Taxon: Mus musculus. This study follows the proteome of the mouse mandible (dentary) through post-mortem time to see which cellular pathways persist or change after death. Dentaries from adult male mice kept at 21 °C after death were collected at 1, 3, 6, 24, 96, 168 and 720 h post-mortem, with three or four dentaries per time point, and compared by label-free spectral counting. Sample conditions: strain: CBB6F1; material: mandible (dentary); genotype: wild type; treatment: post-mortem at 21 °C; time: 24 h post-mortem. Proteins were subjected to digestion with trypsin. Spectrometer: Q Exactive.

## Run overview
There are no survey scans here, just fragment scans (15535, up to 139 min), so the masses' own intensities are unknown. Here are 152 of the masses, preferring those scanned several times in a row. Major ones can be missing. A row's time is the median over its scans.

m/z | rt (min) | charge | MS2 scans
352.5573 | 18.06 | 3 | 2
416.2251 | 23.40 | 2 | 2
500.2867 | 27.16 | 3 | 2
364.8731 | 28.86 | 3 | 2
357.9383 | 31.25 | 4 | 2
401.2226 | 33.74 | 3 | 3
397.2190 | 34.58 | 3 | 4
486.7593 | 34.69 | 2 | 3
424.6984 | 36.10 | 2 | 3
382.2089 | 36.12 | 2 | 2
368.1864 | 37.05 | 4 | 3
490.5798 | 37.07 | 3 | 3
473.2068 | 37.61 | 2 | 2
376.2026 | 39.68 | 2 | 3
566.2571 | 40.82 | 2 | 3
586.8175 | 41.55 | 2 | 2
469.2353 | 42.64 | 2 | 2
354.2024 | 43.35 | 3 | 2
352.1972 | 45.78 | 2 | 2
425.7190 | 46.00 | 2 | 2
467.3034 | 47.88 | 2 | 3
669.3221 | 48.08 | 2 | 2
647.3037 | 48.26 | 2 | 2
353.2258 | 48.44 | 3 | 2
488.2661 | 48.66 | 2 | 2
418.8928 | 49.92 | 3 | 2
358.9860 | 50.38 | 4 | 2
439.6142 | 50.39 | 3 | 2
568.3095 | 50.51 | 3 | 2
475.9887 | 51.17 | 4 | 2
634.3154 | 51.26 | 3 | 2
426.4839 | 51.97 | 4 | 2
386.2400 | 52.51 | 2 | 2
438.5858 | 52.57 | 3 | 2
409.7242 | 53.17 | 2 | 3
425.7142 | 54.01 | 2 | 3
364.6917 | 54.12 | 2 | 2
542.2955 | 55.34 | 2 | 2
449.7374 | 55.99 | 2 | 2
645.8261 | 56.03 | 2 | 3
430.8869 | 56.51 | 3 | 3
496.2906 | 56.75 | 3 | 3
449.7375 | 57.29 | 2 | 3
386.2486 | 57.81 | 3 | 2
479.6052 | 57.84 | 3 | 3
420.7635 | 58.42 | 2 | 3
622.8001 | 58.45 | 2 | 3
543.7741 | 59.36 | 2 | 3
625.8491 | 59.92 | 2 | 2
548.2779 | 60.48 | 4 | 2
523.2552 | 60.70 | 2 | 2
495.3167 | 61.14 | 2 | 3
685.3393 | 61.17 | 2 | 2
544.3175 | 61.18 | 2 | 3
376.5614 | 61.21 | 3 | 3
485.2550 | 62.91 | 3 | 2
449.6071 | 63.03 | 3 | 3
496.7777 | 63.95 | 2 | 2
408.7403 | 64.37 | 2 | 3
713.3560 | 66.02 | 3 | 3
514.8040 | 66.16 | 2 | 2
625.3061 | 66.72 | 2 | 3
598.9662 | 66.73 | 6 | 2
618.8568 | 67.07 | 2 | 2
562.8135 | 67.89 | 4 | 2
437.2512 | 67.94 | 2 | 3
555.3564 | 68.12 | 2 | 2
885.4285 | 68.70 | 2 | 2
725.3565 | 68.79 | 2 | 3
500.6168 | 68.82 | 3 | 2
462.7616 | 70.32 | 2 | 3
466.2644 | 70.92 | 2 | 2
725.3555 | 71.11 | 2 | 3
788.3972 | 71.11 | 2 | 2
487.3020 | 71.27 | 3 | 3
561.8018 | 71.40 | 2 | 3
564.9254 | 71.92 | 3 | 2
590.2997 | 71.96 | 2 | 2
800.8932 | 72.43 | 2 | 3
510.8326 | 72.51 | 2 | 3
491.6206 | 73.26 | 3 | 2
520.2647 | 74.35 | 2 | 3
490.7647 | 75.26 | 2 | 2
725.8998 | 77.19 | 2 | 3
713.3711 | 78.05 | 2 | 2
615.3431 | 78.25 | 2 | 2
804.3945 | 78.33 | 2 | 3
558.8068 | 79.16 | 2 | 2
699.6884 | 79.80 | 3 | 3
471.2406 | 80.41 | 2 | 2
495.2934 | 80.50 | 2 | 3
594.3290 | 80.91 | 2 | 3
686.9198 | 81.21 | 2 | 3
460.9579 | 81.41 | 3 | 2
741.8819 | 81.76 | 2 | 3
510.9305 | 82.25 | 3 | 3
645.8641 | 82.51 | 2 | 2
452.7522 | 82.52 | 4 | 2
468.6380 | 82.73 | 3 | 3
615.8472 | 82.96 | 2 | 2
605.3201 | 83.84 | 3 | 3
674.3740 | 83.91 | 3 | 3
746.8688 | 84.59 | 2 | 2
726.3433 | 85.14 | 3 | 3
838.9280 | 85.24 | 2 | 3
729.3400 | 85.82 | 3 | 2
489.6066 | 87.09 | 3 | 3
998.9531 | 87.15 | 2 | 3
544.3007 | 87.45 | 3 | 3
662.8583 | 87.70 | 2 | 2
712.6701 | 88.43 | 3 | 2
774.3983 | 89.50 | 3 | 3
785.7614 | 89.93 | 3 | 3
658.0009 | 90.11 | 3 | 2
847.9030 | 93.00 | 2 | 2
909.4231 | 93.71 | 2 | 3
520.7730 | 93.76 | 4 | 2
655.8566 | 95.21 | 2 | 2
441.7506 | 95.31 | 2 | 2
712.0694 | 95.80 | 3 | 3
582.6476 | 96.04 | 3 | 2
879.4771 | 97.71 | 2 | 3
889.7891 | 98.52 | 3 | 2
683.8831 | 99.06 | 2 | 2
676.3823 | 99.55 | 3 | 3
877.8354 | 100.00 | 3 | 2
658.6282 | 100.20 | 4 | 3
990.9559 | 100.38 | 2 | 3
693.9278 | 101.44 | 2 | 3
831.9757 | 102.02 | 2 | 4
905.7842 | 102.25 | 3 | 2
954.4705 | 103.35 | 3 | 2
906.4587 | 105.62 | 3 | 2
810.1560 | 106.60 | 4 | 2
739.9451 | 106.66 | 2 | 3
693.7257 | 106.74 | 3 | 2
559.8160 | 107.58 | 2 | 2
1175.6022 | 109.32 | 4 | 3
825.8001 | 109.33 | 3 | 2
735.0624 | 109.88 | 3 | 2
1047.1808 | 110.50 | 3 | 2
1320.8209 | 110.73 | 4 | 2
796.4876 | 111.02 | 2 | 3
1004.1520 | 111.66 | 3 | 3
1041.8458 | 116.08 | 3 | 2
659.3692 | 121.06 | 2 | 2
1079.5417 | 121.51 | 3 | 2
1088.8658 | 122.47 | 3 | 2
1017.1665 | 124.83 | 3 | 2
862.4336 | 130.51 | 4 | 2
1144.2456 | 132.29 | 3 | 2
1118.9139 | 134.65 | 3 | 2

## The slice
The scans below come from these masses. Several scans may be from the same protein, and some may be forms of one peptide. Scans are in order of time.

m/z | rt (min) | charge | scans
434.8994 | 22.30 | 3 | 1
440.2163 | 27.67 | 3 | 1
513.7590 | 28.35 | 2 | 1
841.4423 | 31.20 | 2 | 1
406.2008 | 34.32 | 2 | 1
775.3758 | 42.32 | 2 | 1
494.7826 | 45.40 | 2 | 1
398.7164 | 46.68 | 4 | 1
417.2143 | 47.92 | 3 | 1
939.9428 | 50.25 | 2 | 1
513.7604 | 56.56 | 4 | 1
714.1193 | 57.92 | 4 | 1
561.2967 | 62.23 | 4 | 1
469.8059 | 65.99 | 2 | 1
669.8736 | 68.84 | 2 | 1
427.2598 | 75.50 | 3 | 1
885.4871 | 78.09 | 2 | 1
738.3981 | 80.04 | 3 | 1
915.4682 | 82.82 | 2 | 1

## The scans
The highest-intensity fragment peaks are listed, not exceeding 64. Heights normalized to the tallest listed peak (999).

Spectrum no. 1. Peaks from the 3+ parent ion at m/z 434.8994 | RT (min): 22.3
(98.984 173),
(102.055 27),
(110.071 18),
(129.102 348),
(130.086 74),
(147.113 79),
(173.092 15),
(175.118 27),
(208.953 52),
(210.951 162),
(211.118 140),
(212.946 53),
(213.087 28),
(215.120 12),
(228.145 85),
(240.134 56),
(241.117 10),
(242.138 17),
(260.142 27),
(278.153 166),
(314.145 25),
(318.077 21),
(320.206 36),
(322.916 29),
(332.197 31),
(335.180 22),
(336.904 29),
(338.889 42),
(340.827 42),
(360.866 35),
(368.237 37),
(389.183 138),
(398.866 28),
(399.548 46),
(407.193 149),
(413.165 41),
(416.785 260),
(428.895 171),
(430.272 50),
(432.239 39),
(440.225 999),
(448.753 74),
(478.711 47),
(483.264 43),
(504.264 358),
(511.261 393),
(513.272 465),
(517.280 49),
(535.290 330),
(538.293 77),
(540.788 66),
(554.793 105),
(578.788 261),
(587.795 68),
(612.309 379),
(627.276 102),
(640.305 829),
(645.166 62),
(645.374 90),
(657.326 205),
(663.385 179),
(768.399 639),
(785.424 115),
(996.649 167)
Proposed peptide: ARPDAEKKEMK
Estimated confidence: 99%
Source protein: Actin-related protein 2/3 complex subunit 2 (Arpc2, Q9CVB6)
Identified fragments: 102.055 -> immonium E, 129.102 -> y1-H2O, 130.086 -> y1-NH3, 147.113 -> y1, 211.118 -> b2-NH3, 213.087 -> internal PD, 228.145 -> b2, 260.142 -> y2-H2O, 278.153 -> y2, 332.197 -> y5²⁺, 389.183 -> y3-H2O, 407.193 -> y3, 413.165 -> internal PDAE, 428.895 -> prec-H2O³⁺, 432.239 -> y7²⁺, 440.225 -> b4, 448.753 -> b8²⁺, 483.264 -> a5, 504.264 -> b9-H2O²⁺, 511.261 -> b5, 513.272 -> b9²⁺, 517.280 -> y4-H2O, 535.290 -> y4, 578.788 -> b10²⁺, 612.309 -> a6, 640.305 -> b6, 645.374 -> y5-H2O, 663.385 -> y5, 768.399 -> b7

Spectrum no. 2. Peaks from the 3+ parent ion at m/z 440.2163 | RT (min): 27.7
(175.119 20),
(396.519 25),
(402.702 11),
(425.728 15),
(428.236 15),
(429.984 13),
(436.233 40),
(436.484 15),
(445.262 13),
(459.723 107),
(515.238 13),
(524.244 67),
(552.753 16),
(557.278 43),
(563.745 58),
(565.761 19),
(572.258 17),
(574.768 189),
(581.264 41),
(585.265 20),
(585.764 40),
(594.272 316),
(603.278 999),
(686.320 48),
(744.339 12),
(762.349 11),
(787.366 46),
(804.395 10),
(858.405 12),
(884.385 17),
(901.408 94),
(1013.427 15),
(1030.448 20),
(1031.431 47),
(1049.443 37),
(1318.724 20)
Proposed peptide: IGTENTEENRR
Estimated confidence: 99%
Source protein: Fructose-bisphosphate aldolase A (Aldoa, P05064)
Identified fragments: 175.119 -> y1, 402.702 -> y6²⁺, 428.236 -> y3-NH3, 445.262 -> y3, 459.723 -> y7²⁺, 524.244 -> y8²⁺, 557.278 -> y4-NH3, 565.761 -> y9-H2O²⁺, 574.768 -> y9²⁺, 594.272 -> y10-H2O²⁺, 603.278 -> y10²⁺, 686.320 -> y5-NH3, 787.366 -> y6-NH3, 804.395 -> y6, 901.408 -> y7-NH3, 1030.448 -> y8-NH3

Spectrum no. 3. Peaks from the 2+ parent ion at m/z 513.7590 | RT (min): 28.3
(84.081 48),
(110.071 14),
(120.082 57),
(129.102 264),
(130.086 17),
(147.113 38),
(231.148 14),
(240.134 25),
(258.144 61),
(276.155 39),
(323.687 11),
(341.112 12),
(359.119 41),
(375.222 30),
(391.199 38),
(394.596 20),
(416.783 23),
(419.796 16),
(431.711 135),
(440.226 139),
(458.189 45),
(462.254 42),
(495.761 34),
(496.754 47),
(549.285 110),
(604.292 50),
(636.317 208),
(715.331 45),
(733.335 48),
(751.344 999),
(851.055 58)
Proposed peptide: FKDSSSVEK
Estimated confidence: 99%
Source protein: Heterogeneous nuclear ribonucleoprotein A/B (Hnrnpab, Q99020)
Identified fragments: 84.081 -> immonium K-NH3, 120.082 -> immonium F, 129.102 -> y1-H2O, 130.086 -> y1-NH3, 147.113 -> y1, 258.144 -> y2-H2O, 276.155 -> y2, 375.222 -> y3, 391.199 -> b3, 431.711 -> y8-NH3²⁺, 440.226 -> y8²⁺, 462.254 -> y4, 549.285 -> y5, 636.317 -> y6, 733.335 -> y7-H2O, 751.344 -> y7

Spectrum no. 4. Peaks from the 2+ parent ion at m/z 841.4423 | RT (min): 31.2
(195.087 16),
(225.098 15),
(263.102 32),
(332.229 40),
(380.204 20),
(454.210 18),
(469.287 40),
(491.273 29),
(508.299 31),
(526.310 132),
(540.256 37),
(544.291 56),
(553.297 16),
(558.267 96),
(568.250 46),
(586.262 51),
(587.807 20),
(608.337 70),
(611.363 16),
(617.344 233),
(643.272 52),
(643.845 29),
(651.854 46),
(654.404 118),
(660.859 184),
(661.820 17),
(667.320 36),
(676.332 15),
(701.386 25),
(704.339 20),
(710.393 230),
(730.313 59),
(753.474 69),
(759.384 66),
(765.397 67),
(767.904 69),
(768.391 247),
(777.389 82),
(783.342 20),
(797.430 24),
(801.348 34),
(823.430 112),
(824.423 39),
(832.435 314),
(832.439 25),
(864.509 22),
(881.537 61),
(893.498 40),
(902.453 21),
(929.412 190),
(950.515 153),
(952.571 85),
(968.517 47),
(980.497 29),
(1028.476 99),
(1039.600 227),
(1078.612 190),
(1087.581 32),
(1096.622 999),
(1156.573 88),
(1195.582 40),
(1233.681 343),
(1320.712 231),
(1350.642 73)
Proposed peptide: no reliable match

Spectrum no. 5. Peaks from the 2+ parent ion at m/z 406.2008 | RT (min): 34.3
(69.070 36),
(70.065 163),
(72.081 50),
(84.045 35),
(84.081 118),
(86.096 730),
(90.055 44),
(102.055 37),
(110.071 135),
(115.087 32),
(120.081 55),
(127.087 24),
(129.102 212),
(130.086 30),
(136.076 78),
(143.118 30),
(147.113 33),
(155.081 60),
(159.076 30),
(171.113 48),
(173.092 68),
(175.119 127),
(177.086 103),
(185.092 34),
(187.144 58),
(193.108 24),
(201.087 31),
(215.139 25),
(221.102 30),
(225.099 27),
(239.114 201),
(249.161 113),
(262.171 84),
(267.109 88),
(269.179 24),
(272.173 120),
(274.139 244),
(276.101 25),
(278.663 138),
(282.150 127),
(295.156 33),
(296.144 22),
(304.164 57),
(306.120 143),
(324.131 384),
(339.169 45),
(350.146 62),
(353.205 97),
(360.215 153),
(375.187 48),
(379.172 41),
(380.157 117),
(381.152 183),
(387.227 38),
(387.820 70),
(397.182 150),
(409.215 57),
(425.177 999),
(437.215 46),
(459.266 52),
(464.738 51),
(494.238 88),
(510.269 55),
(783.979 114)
Proposed peptide: IGEHTPSA
Estimated confidence: 70%
Source protein: Fructose-bisphosphate aldolase A (Aldoa, P05064), if the peptide is right
Identified fragments: 70.065 -> immonium P, 84.045 -> immonium E-H2O, 86.096 -> immonium L/I, 90.055 -> y1, 102.055 -> immonium E, 110.071 -> immonium H, 143.118 -> a2, 159.076 -> y2-H2O, 171.113 -> b2, 177.086 -> y2, 274.139 -> y3, 306.120 -> internal GEH-H2O, 324.131 -> internal GEH, 375.187 -> y4, 425.177 -> internal GEHT, 437.215 -> b4, 494.238 -> y5-H2O

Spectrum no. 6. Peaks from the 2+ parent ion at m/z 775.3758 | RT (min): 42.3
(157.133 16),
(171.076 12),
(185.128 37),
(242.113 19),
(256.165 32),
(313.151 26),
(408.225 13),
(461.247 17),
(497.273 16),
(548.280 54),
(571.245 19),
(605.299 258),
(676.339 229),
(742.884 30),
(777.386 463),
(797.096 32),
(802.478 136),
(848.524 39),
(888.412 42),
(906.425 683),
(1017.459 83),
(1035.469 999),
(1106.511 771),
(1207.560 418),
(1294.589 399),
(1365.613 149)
Proposed peptide: LAASTAEETAGSAQSR
Estimated confidence: 99%
Source protein: Laminin subunit beta-2 (Lamb2, Q61292)
Identified fragments: 157.133 -> a2, 185.128 -> b2, 256.165 -> b3, 461.247 -> y4, 497.273 -> b6-H2O, 548.280 -> y5, 605.299 -> y6, 676.339 -> y7, 777.386 -> y8, 888.412 -> y9-H2O, 906.425 -> y9, 1017.459 -> y10-H2O, 1035.469 -> y10, 1106.511 -> y11, 1207.560 -> y12, 1294.589 -> y13, 1365.613 -> y14

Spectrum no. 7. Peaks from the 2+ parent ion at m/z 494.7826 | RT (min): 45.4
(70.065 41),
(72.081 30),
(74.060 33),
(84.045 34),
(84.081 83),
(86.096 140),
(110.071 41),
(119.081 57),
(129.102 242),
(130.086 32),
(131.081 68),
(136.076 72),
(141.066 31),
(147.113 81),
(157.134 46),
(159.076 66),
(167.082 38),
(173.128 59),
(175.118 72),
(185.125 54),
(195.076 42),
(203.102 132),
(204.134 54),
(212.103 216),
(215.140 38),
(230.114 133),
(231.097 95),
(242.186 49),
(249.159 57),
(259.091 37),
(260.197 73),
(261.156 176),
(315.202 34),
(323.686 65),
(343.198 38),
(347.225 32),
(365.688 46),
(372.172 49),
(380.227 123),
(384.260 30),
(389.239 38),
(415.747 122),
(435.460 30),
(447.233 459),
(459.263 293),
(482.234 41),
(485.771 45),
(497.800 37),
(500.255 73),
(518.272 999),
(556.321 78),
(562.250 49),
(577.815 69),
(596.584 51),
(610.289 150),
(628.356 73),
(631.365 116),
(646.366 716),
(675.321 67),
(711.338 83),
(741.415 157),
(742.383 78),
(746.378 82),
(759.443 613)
Proposed peptide: ASALKAWGGK
Estimated confidence: 99%
Source protein: Fructose-bisphosphate aldolase A (Aldoa, P05064)
Identified fragments: 84.081 -> immonium K-NH3, 86.096 -> immonium L/I, 129.102 -> y1-H2O, 130.086 -> y1-NH3, 131.081 -> a2, 141.066 -> b2-H2O, 147.113 -> y1, 159.076 -> b2, 204.134 -> y2, 212.103 -> b3-H2O, 230.114 -> b3, 242.186 -> internal LK, 261.156 -> y3, 315.202 -> a4, 323.686 -> y6²⁺, 343.198 -> b4, 380.227 -> y7²⁺, 384.260 -> internal ALKA, 415.747 -> y8²⁺, 447.233 -> y4, 459.263 -> y9²⁺, 485.771 -> prec-H2O²⁺, 518.272 -> y5, 646.366 -> y6, 759.443 -> y7

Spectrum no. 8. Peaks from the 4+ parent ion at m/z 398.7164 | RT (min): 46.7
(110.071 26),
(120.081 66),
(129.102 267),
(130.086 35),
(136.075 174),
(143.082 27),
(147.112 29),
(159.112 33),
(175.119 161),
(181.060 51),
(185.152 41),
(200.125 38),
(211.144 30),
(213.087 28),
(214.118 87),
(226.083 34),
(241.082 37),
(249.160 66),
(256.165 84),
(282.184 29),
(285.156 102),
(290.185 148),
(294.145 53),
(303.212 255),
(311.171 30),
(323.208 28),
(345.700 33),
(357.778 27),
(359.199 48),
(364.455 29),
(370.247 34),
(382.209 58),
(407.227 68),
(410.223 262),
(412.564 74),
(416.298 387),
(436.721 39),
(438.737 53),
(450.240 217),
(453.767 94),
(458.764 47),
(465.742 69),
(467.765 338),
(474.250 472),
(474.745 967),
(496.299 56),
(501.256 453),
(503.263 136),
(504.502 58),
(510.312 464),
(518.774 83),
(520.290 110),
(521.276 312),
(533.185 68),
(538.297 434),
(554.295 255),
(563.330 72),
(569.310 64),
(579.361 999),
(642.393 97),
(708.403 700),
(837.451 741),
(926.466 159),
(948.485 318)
Proposed peptide: ENLKAAQEEYIKR
Estimated confidence: 99%
Source protein: Fructose-bisphosphate aldolase A (Aldoa, P05064)
Identified fragments: 136.075 -> immonium Y, 143.082 -> internal AA, 175.119 -> y1, 226.083 -> b2-H2O, 290.185 -> y4²⁺, 303.212 -> y2, 345.700 -> y5-H2O²⁺, 410.223 -> y6-H2O²⁺, 412.564 -> y10³⁺, 416.298 -> y3, 474.250 -> y7-H2O²⁺, 474.745 -> y7-NH3²⁺, 518.774 -> y8²⁺, 538.297 -> b5-H2O, 554.295 -> y9²⁺, 579.361 -> y4, 708.403 -> y5, 837.451 -> y6, 948.485 -> y7-NH3

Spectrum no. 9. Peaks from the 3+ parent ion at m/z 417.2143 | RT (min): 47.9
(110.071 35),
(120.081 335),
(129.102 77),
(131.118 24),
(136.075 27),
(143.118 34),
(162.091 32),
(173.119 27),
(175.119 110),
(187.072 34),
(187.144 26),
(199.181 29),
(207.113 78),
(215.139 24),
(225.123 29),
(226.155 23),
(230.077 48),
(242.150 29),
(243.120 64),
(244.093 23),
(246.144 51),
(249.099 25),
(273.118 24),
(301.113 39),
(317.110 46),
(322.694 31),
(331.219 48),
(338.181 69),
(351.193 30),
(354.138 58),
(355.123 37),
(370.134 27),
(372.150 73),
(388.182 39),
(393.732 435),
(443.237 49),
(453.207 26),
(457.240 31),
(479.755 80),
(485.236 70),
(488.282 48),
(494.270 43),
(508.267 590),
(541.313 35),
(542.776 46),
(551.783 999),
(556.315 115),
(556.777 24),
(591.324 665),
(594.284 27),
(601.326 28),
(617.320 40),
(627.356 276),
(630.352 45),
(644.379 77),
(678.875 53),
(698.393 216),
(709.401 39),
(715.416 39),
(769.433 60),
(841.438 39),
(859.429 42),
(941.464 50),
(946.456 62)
Proposed peptide: FSGGDAAALERR
Estimated confidence: 99%
Source protein: Laminin subunit beta-2 (Lamb2, Q61292)
Identified fragments: 120.081 -> immonium F, 175.119 -> y1, 187.072 -> internal DA, 207.113 -> a2, 230.077 -> internal GGD, 244.093 -> internal GDA, 301.113 -> internal GGDA, 317.110 -> internal SGGD, 322.694 -> y5²⁺, 331.219 -> y2, 393.732 -> y7²⁺, 443.237 -> y3-NH3, 479.755 -> y9²⁺, 508.267 -> y10²⁺, 542.776 -> y11-H2O²⁺, 551.783 -> y11²⁺, 556.315 -> y4-NH3, 627.356 -> y5-NH3, 644.379 -> y5, 698.393 -> y6-NH3, 715.416 -> y6, 769.433 -> y7-NH3

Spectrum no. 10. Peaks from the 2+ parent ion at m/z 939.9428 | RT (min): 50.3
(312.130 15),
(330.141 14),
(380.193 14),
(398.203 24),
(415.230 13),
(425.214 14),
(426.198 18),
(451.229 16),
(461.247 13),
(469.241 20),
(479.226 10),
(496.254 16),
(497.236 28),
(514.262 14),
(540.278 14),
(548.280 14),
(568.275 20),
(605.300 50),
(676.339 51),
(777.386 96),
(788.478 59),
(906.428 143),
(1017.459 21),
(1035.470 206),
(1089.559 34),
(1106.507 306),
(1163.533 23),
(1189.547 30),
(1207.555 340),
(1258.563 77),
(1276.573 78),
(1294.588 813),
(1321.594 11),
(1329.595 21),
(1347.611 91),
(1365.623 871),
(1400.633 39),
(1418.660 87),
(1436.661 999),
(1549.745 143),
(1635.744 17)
Relative to scan 6, the neutral mass is about 329.13 Da heavier. The peaks in common include scan 6's y7, y8, y9, y10, y11, y12, y13 and y14. Moved by the same mass: that scan's b2 to 514.262 (b6 here).
Proposed peptide: AGNSLAASTAEETAGSAQSR
Estimated confidence: 99%
Source protein: Laminin subunit beta-2 (Lamb2, Q61292)
Identified fragments: 312.130 -> b4-H2O, 330.141 -> b4, 425.214 -> b5-H2O, 426.198 -> b5-NH3, 461.247 -> y4, 496.254 -> b6-H2O, 497.236 -> b6-NH3, 514.262 -> b6, 548.280 -> y5, 568.275 -> b7-NH3, 605.300 -> y6, 676.339 -> y7, 777.386 -> y8, 906.428 -> y9, 1017.459 -> y10-H2O, 1035.470 -> y10, 1106.507 -> y11, 1189.547 -> y12-H2O, 1207.555 -> y12, 1276.573 -> y13-H2O, 1294.588 -> y13, 1347.611 -> y14-H2O, 1365.623 -> y14, 1400.633 -> b16-H2O, 1436.661 -> y15, 1549.745 -> y16

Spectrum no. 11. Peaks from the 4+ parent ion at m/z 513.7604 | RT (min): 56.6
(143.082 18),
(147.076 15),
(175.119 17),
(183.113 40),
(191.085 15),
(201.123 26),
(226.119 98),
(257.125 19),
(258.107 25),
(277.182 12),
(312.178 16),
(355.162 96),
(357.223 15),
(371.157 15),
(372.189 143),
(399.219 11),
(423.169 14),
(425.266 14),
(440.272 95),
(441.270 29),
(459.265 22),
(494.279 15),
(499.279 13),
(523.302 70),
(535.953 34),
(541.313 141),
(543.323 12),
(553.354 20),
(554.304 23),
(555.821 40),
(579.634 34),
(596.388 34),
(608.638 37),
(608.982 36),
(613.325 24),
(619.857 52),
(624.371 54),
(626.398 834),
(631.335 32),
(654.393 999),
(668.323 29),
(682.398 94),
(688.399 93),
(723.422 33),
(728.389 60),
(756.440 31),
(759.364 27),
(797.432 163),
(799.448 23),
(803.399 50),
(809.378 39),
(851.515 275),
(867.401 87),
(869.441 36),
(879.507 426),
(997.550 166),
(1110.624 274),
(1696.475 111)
Proposed peptide: EVSMDDHKLSLDELHRK
Estimated confidence: 99%
Source protein: Sodium/potassium-transporting ATPase subunit alpha-1 (Atp1a1, Q8VDN2)
Identified fragments: 201.123 -> a2, 277.182 -> y4²⁺, 399.219 -> y6²⁺, 440.272 -> y3, 459.265 -> y11³⁺, 499.279 -> y8²⁺, 535.953 -> y13³⁺, 553.354 -> y4, 555.821 -> y9²⁺, 579.634 -> y14³⁺, 608.638 -> y15³⁺, 619.857 -> y10²⁺, 682.398 -> y5, 688.399 -> y11²⁺, 797.432 -> y6, 997.550 -> y8, 1110.624 -> y9

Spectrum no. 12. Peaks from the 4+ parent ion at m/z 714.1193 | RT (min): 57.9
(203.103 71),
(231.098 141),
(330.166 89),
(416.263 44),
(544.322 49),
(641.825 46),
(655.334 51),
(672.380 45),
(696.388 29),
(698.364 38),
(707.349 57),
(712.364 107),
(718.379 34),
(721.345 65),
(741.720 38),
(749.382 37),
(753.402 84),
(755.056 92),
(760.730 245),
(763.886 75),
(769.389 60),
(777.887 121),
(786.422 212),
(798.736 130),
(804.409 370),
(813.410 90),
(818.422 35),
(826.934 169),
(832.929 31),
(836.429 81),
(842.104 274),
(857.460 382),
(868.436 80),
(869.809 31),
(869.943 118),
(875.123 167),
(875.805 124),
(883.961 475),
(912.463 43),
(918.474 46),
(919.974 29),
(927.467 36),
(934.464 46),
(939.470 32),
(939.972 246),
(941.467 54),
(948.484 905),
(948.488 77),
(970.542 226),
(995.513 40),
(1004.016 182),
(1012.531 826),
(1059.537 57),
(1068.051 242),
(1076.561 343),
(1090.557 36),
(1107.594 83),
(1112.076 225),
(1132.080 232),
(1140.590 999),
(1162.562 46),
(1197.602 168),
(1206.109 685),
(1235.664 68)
Proposed peptide: TEVLMGAQKENFNRQHLANQQALGR
Estimated confidence: 99%
Source protein: Laminin subunit beta-2 (Lamb2, Q61292)
Identified fragments: 203.103 -> a2, 231.098 -> b2, 330.166 -> b3, 416.263 -> y4, 544.322 -> y5, 672.380 -> y6, 696.388 -> y12²⁺, 741.720 -> y19³⁺, 753.402 -> y13²⁺, 760.730 -> y20³⁺, 769.389 -> y7-NH3, 786.422 -> y7, 804.409 -> y21³⁺, 813.410 -> b21³⁺, 818.422 -> y14-NH3²⁺, 826.934 -> y14²⁺, 842.104 -> y22³⁺, 857.460 -> y8, 875.123 -> y23³⁺, 883.961 -> y15²⁺, 939.470 -> y16-H2O²⁺, 939.972 -> y16-NH3²⁺, 948.484 -> y16²⁺, 970.542 -> y9, 1004.016 -> y17-NH3²⁺, 1012.531 -> y17²⁺, 1068.051 -> y18-NH3²⁺, 1076.561 -> y18²⁺, 1107.594 -> y10, 1112.076 -> y19²⁺, 1132.080 -> y20-NH3²⁺, 1140.590 -> y20²⁺, 1197.602 -> y21-NH3²⁺, 1206.109 -> y21²⁺, 1235.664 -> y11

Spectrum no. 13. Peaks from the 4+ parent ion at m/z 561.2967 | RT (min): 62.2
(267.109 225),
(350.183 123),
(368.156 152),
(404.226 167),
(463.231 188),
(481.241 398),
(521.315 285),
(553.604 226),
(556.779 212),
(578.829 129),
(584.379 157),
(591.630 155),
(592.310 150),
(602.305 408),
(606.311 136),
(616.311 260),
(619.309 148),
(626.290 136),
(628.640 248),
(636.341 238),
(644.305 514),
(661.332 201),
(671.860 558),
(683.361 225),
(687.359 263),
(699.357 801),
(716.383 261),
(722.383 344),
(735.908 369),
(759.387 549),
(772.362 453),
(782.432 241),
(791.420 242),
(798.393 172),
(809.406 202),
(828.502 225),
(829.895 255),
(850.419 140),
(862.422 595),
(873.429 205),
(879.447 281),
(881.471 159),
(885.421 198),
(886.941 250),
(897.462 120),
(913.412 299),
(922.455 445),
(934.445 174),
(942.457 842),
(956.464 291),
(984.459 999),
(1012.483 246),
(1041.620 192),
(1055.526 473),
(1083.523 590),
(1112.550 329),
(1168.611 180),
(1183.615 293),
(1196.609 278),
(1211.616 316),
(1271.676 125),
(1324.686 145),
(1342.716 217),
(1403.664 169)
Proposed peptide: HETLYQKADDGRPFPQVIK
Estimated confidence: 99%
Source protein: Fructose-bisphosphate aldolase A (Aldoa, P05064)
Identified fragments: 267.109 -> b2, 368.156 -> b3, 463.231 -> b4-H2O, 481.241 -> b4, 521.315 -> y9²⁺, 553.604 -> b14³⁺, 578.829 -> y10²⁺, 584.379 -> y5, 616.311 -> a5, 626.290 -> b5-H2O, 628.640 -> b16³⁺, 636.341 -> y11²⁺, 644.305 -> b5, 671.860 -> y12²⁺, 699.357 -> b18³⁺, 735.908 -> y13²⁺, 772.362 -> b6, 791.420 -> y14-NH3²⁺, 828.502 -> y7, 829.895 -> b14²⁺, 881.471 -> y15²⁺, 942.457 -> b16²⁺, 1041.620 -> y9, 1271.676 -> y11, 1342.716 -> y12

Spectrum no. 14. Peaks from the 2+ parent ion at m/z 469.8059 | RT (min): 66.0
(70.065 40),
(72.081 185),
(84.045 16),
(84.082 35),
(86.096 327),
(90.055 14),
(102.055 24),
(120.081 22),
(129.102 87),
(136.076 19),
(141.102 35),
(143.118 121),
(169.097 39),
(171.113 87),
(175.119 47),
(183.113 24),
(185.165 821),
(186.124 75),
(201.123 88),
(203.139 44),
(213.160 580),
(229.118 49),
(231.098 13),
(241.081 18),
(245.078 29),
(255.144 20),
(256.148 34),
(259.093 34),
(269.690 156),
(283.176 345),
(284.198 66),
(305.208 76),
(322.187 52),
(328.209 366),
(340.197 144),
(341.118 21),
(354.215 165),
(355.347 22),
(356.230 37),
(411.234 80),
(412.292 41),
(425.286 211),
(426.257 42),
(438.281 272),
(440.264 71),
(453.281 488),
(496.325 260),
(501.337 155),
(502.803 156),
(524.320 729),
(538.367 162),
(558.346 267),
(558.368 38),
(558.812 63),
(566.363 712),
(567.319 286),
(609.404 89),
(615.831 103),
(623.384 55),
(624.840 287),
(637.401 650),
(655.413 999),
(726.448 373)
Proposed peptide: IVAPGKGILA
Estimated confidence: 99%
Source protein: Fructose-bisphosphate aldolase A (Aldoa, P05064)
Identified fragments: 70.065 -> immonium P, 72.081 -> immonium V, 84.082 -> immonium K-NH3, 86.096 -> immonium L/I, 90.055 -> y1, 141.102 -> internal AP-CO, 143.118 -> internal VA-CO, 169.097 -> internal AP, 171.113 -> internal VA, 185.165 -> a2, 186.124 -> internal GK, 203.139 -> y2, 213.160 -> b2, 283.176 -> internal PGK, 284.198 -> b3, 328.209 -> y7²⁺, 340.197 -> internal PGKG, 354.215 -> internal APGK, 356.230 -> internal GKGI, 412.292 -> internal KGIL, 425.286 -> b9²⁺, 453.281 -> internal PGKGI, 501.337 -> y5, 538.367 -> a6, 558.368 -> y6, 566.363 -> b6, 623.384 -> b7, 655.413 -> y7, 726.448 -> y8

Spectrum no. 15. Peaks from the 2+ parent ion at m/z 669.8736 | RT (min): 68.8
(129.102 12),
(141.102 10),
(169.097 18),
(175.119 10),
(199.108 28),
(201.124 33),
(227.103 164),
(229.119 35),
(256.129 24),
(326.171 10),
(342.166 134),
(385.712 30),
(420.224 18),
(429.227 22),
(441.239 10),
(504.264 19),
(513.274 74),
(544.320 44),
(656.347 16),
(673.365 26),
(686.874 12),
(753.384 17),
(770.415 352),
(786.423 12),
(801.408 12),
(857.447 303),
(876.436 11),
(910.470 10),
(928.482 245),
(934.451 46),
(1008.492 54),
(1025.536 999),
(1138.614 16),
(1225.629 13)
Proposed peptide: ISIPASPEQIQR
Estimated confidence: 99%
Source protein: Laminin subunit beta-2 (Lamb2, Q61292)
Identified fragments: 141.102 -> internal PA-CO, 169.097 -> internal PA, 175.119 -> y1, 199.108 -> internal PE-CO, 201.124 -> b2, 227.103 -> internal PE, 256.129 -> internal PAS, 385.712 -> y6²⁺, 420.224 -> y7-H2O²⁺, 429.227 -> y7²⁺, 504.264 -> y9-H2O²⁺, 513.274 -> y9²⁺, 544.320 -> y4, 673.365 -> y5, 753.384 -> y6-NH3, 770.415 -> y6, 857.447 -> y7, 910.470 -> y8-H2O, 928.482 -> y8, 1025.536 -> y9, 1138.614 -> y10

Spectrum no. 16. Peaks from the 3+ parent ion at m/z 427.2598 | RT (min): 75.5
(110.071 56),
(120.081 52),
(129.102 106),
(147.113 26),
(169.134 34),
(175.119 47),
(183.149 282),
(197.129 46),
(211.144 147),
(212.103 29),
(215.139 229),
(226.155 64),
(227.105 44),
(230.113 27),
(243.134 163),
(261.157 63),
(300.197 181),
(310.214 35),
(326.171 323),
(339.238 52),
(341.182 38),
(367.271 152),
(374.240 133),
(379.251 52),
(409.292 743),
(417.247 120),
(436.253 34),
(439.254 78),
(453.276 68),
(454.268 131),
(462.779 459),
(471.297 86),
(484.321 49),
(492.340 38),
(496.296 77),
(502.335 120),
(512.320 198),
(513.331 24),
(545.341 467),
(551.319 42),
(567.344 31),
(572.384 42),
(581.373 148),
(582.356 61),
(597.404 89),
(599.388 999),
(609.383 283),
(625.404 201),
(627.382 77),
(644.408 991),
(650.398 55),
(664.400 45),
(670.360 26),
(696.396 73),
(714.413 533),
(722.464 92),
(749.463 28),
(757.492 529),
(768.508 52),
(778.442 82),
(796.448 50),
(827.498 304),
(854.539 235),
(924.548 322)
Proposed peptide: IELPIDPKLNK
Estimated confidence: 99%
Source protein: Heterogeneous nuclear ribonucleoprotein A/B (Hnrnpab, Q99020)
Identified fragments: 129.102 -> y1-H2O, 147.113 -> y1, 215.139 -> a2, 243.134 -> b2, 261.157 -> y2, 300.197 -> y5²⁺, 326.171 -> internal PID, 339.238 -> internal PKL, 341.182 -> internal DPK, 374.240 -> y3, 439.254 -> internal LPID, 454.268 -> y8-NH3²⁺, 462.779 -> y8²⁺, 484.321 -> y4-H2O, 502.335 -> y4, 551.319 -> internal PIDPK, 582.356 -> y5-NH3, 599.388 -> y5, 664.400 -> internal PIDPKL, 714.413 -> y6, 778.442 -> b7, 827.498 -> y7, 924.548 -> y8

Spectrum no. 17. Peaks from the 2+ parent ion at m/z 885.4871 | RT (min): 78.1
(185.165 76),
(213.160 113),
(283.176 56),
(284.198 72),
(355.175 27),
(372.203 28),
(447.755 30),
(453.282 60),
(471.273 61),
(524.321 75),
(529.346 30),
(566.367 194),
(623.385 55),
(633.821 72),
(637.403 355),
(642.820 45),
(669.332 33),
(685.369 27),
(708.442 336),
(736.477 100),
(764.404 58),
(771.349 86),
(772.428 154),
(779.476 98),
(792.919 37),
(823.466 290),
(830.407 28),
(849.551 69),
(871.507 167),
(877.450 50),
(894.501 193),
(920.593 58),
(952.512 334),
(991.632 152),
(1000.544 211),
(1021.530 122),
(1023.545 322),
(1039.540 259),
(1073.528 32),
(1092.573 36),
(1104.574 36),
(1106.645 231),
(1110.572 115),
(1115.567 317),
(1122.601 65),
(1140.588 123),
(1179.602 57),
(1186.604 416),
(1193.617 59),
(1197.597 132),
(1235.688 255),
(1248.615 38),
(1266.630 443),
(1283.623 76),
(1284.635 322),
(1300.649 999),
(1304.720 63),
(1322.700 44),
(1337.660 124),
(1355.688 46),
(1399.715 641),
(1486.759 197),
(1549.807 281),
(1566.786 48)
Relative to scan 14, this peptide measures about 831.36 Da heavier. Recurring here: that scan's b2, b3, b6 and b7. Moved by the same mass: scan 14's y7 to 1486.759 (y16 here).
Proposed peptide: IVAPGKGILAADESTGSIA
Estimated confidence: 99%
Source protein: Fructose-bisphosphate aldolase A (Aldoa, P05064)
Identified fragments: 185.165 -> a2, 213.160 -> b2, 283.176 -> internal PGK, 284.198 -> b3, 453.282 -> internal PGKGI, 566.367 -> b6, 623.385 -> b7, 736.477 -> b8, 849.551 -> b9, 920.593 -> b10, 991.632 -> b11, 1106.645 -> b12, 1186.604 -> y13-H2O, 1235.688 -> b13, 1304.720 -> b14-H2O, 1486.759 -> y16, 1549.807 -> b17-H2O

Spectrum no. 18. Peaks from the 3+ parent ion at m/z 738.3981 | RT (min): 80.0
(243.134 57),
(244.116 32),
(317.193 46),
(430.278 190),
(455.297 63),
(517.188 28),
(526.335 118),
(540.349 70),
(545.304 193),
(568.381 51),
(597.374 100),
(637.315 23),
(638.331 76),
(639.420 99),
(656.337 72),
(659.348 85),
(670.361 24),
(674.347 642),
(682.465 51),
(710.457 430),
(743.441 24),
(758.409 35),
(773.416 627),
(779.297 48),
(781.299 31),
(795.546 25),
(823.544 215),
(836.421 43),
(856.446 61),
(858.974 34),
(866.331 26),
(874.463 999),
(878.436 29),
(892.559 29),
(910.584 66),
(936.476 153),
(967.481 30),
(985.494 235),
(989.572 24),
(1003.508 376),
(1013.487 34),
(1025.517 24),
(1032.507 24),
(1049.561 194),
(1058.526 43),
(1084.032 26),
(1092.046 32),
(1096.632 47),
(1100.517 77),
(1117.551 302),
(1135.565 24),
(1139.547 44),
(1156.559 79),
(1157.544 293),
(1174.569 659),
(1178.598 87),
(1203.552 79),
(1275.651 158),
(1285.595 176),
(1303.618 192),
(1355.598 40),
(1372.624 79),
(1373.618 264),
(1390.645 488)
Proposed peptide: AIAKGVGIISEGNETVEDIAAR
Estimated confidence: 99%
Source protein: Sodium/potassium-transporting ATPase subunit alpha-1 (Atp1a1, Q8VDN2) (or a close relative)
Identified fragments: 317.193 -> y3, 430.278 -> y4, 540.349 -> b6, 545.304 -> y5, 597.374 -> b7, 656.337 -> y6-H2O, 670.361 -> b14²⁺, 674.347 -> y6, 682.465 -> a8, 710.457 -> b8, 773.416 -> y7, 795.546 -> a9, 823.544 -> b9, 856.446 -> y8-H2O, 874.463 -> y8, 878.436 -> y17-NH3²⁺, 892.559 -> b10-H2O, 985.494 -> y9-H2O, 1003.508 -> y9, 1096.632 -> b12, 1100.517 -> y10-NH3, 1117.551 -> y10, 1156.559 -> y11-H2O, 1157.544 -> y11-NH3, 1174.569 -> y11, 1285.595 -> y12-H2O, 1303.618 -> y12, 1372.624 -> y13-H2O, 1373.618 -> y13-NH3, 1390.645 -> y13

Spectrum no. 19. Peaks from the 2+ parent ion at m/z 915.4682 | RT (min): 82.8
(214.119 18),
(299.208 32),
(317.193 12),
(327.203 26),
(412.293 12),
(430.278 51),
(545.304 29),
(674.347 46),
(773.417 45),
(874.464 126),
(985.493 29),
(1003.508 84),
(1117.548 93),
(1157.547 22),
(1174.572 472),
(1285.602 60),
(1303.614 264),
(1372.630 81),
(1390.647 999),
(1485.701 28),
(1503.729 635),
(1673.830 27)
Against scan 18, this peptide measures about 383.25 Da lighter. Shared peaks include that scan's y6, y7, y8, y9, y10, y11, y12 and y13. Moved by the same mass: that scan's b7 to 214.119 (b3 here), b8 to 327.203 (b4 here).
Proposed peptide: GVGIISEGNETVEDIAAR
Estimated confidence: 99%
Source protein: Sodium/potassium-transporting ATPase subunit alpha-1 (Atp1a1, Q8VDN2) (or a close relative)
Identified fragments: 214.119 -> b3, 299.208 -> a4, 317.193 -> y3, 327.203 -> b4, 430.278 -> y4, 545.304 -> y5, 674.347 -> y6, 773.417 -> y7, 874.464 -> y8, 985.493 -> y9-H2O, 1003.508 -> y9, 1117.548 -> y10, 1157.547 -> y11-NH3, 1174.572 -> y11, 1303.614 -> y12, 1372.630 -> y13-H2O, 1390.647 -> y13, 1503.729 -> y14, 1673.830 -> y16

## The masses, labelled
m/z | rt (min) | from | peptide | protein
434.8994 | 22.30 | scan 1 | ARPDAEKKEMK | Arpc2
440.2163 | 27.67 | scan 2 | IGTENTEENRR | Aldoa
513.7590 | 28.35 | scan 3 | FKDSSSVEK | Hnrnpab
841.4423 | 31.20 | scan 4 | unlabelled | -
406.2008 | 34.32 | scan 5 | IGEHTPSA (uncertain) | Aldoa, if the peptide is right
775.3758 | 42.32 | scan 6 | LAASTAEETAGSAQSR | Lamb2
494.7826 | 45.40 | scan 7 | ASALKAWGGK | Aldoa
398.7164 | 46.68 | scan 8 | ENLKAAQEEYIKR | Aldoa
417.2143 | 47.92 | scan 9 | FSGGDAAALERR | Lamb2
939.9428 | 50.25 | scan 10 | AGNSLAASTAEETAGSAQSR | Lamb2
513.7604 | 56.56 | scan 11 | EVSMDDHKLSLDELHRK | Atp1a1
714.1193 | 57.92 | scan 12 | TEVLMGAQKENFNRQHLANQQALGR | Lamb2
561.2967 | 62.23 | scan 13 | HETLYQKADDGRPFPQVIK | Aldoa
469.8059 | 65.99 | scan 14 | IVAPGKGILA | Aldoa
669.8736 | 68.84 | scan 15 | ISIPASPEQIQR | Lamb2
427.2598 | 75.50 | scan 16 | IELPIDPKLNK | Hnrnpab
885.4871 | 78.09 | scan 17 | IVAPGKGILAADESTGSIA | Aldoa
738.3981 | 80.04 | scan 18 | AIAKGVGIISEGNETVEDIAAR | Atp1a1 (or a close relative)
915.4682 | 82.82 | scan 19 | GVGIISEGNETVEDIAAR | Atp1a1 (or a close relative)

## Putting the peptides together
- Scans 2, 7, 8, 13, 14 and 17: 6 peptides of Fructose-bisphosphate aldolase A (Aldoa, P05064). These scans cover residues 23-41, 47-57, 81-99, 308-317 and 319-331 of its 364 residues. Scan 5 may belong here too.
- Scans 3 and 16: 2 peptides of Heterogeneous nuclear ribonucleoprotein A/B (Hnrnpab, Q99020). These scans cover residues 123-131 and 188-198 of its 285 residues.
- Scans 6, 9, 10, 12 and 15: 5 peptides of Laminin subunit beta-2 (Lamb2, Q61292). These scans cover residues 731-742, 1369-1393, 1544-1555 and 1676-1695 of its 1799 residues.
- Scans 11, 18 and 19: 3 peptides of Sodium/potassium-transporting ATPase subunit alpha-1 (Atp1a1, Q8VDN2). These scans cover residues 38-54 and 626-647 of its 1023 residues. 2 of the peptides could also come from a close relative.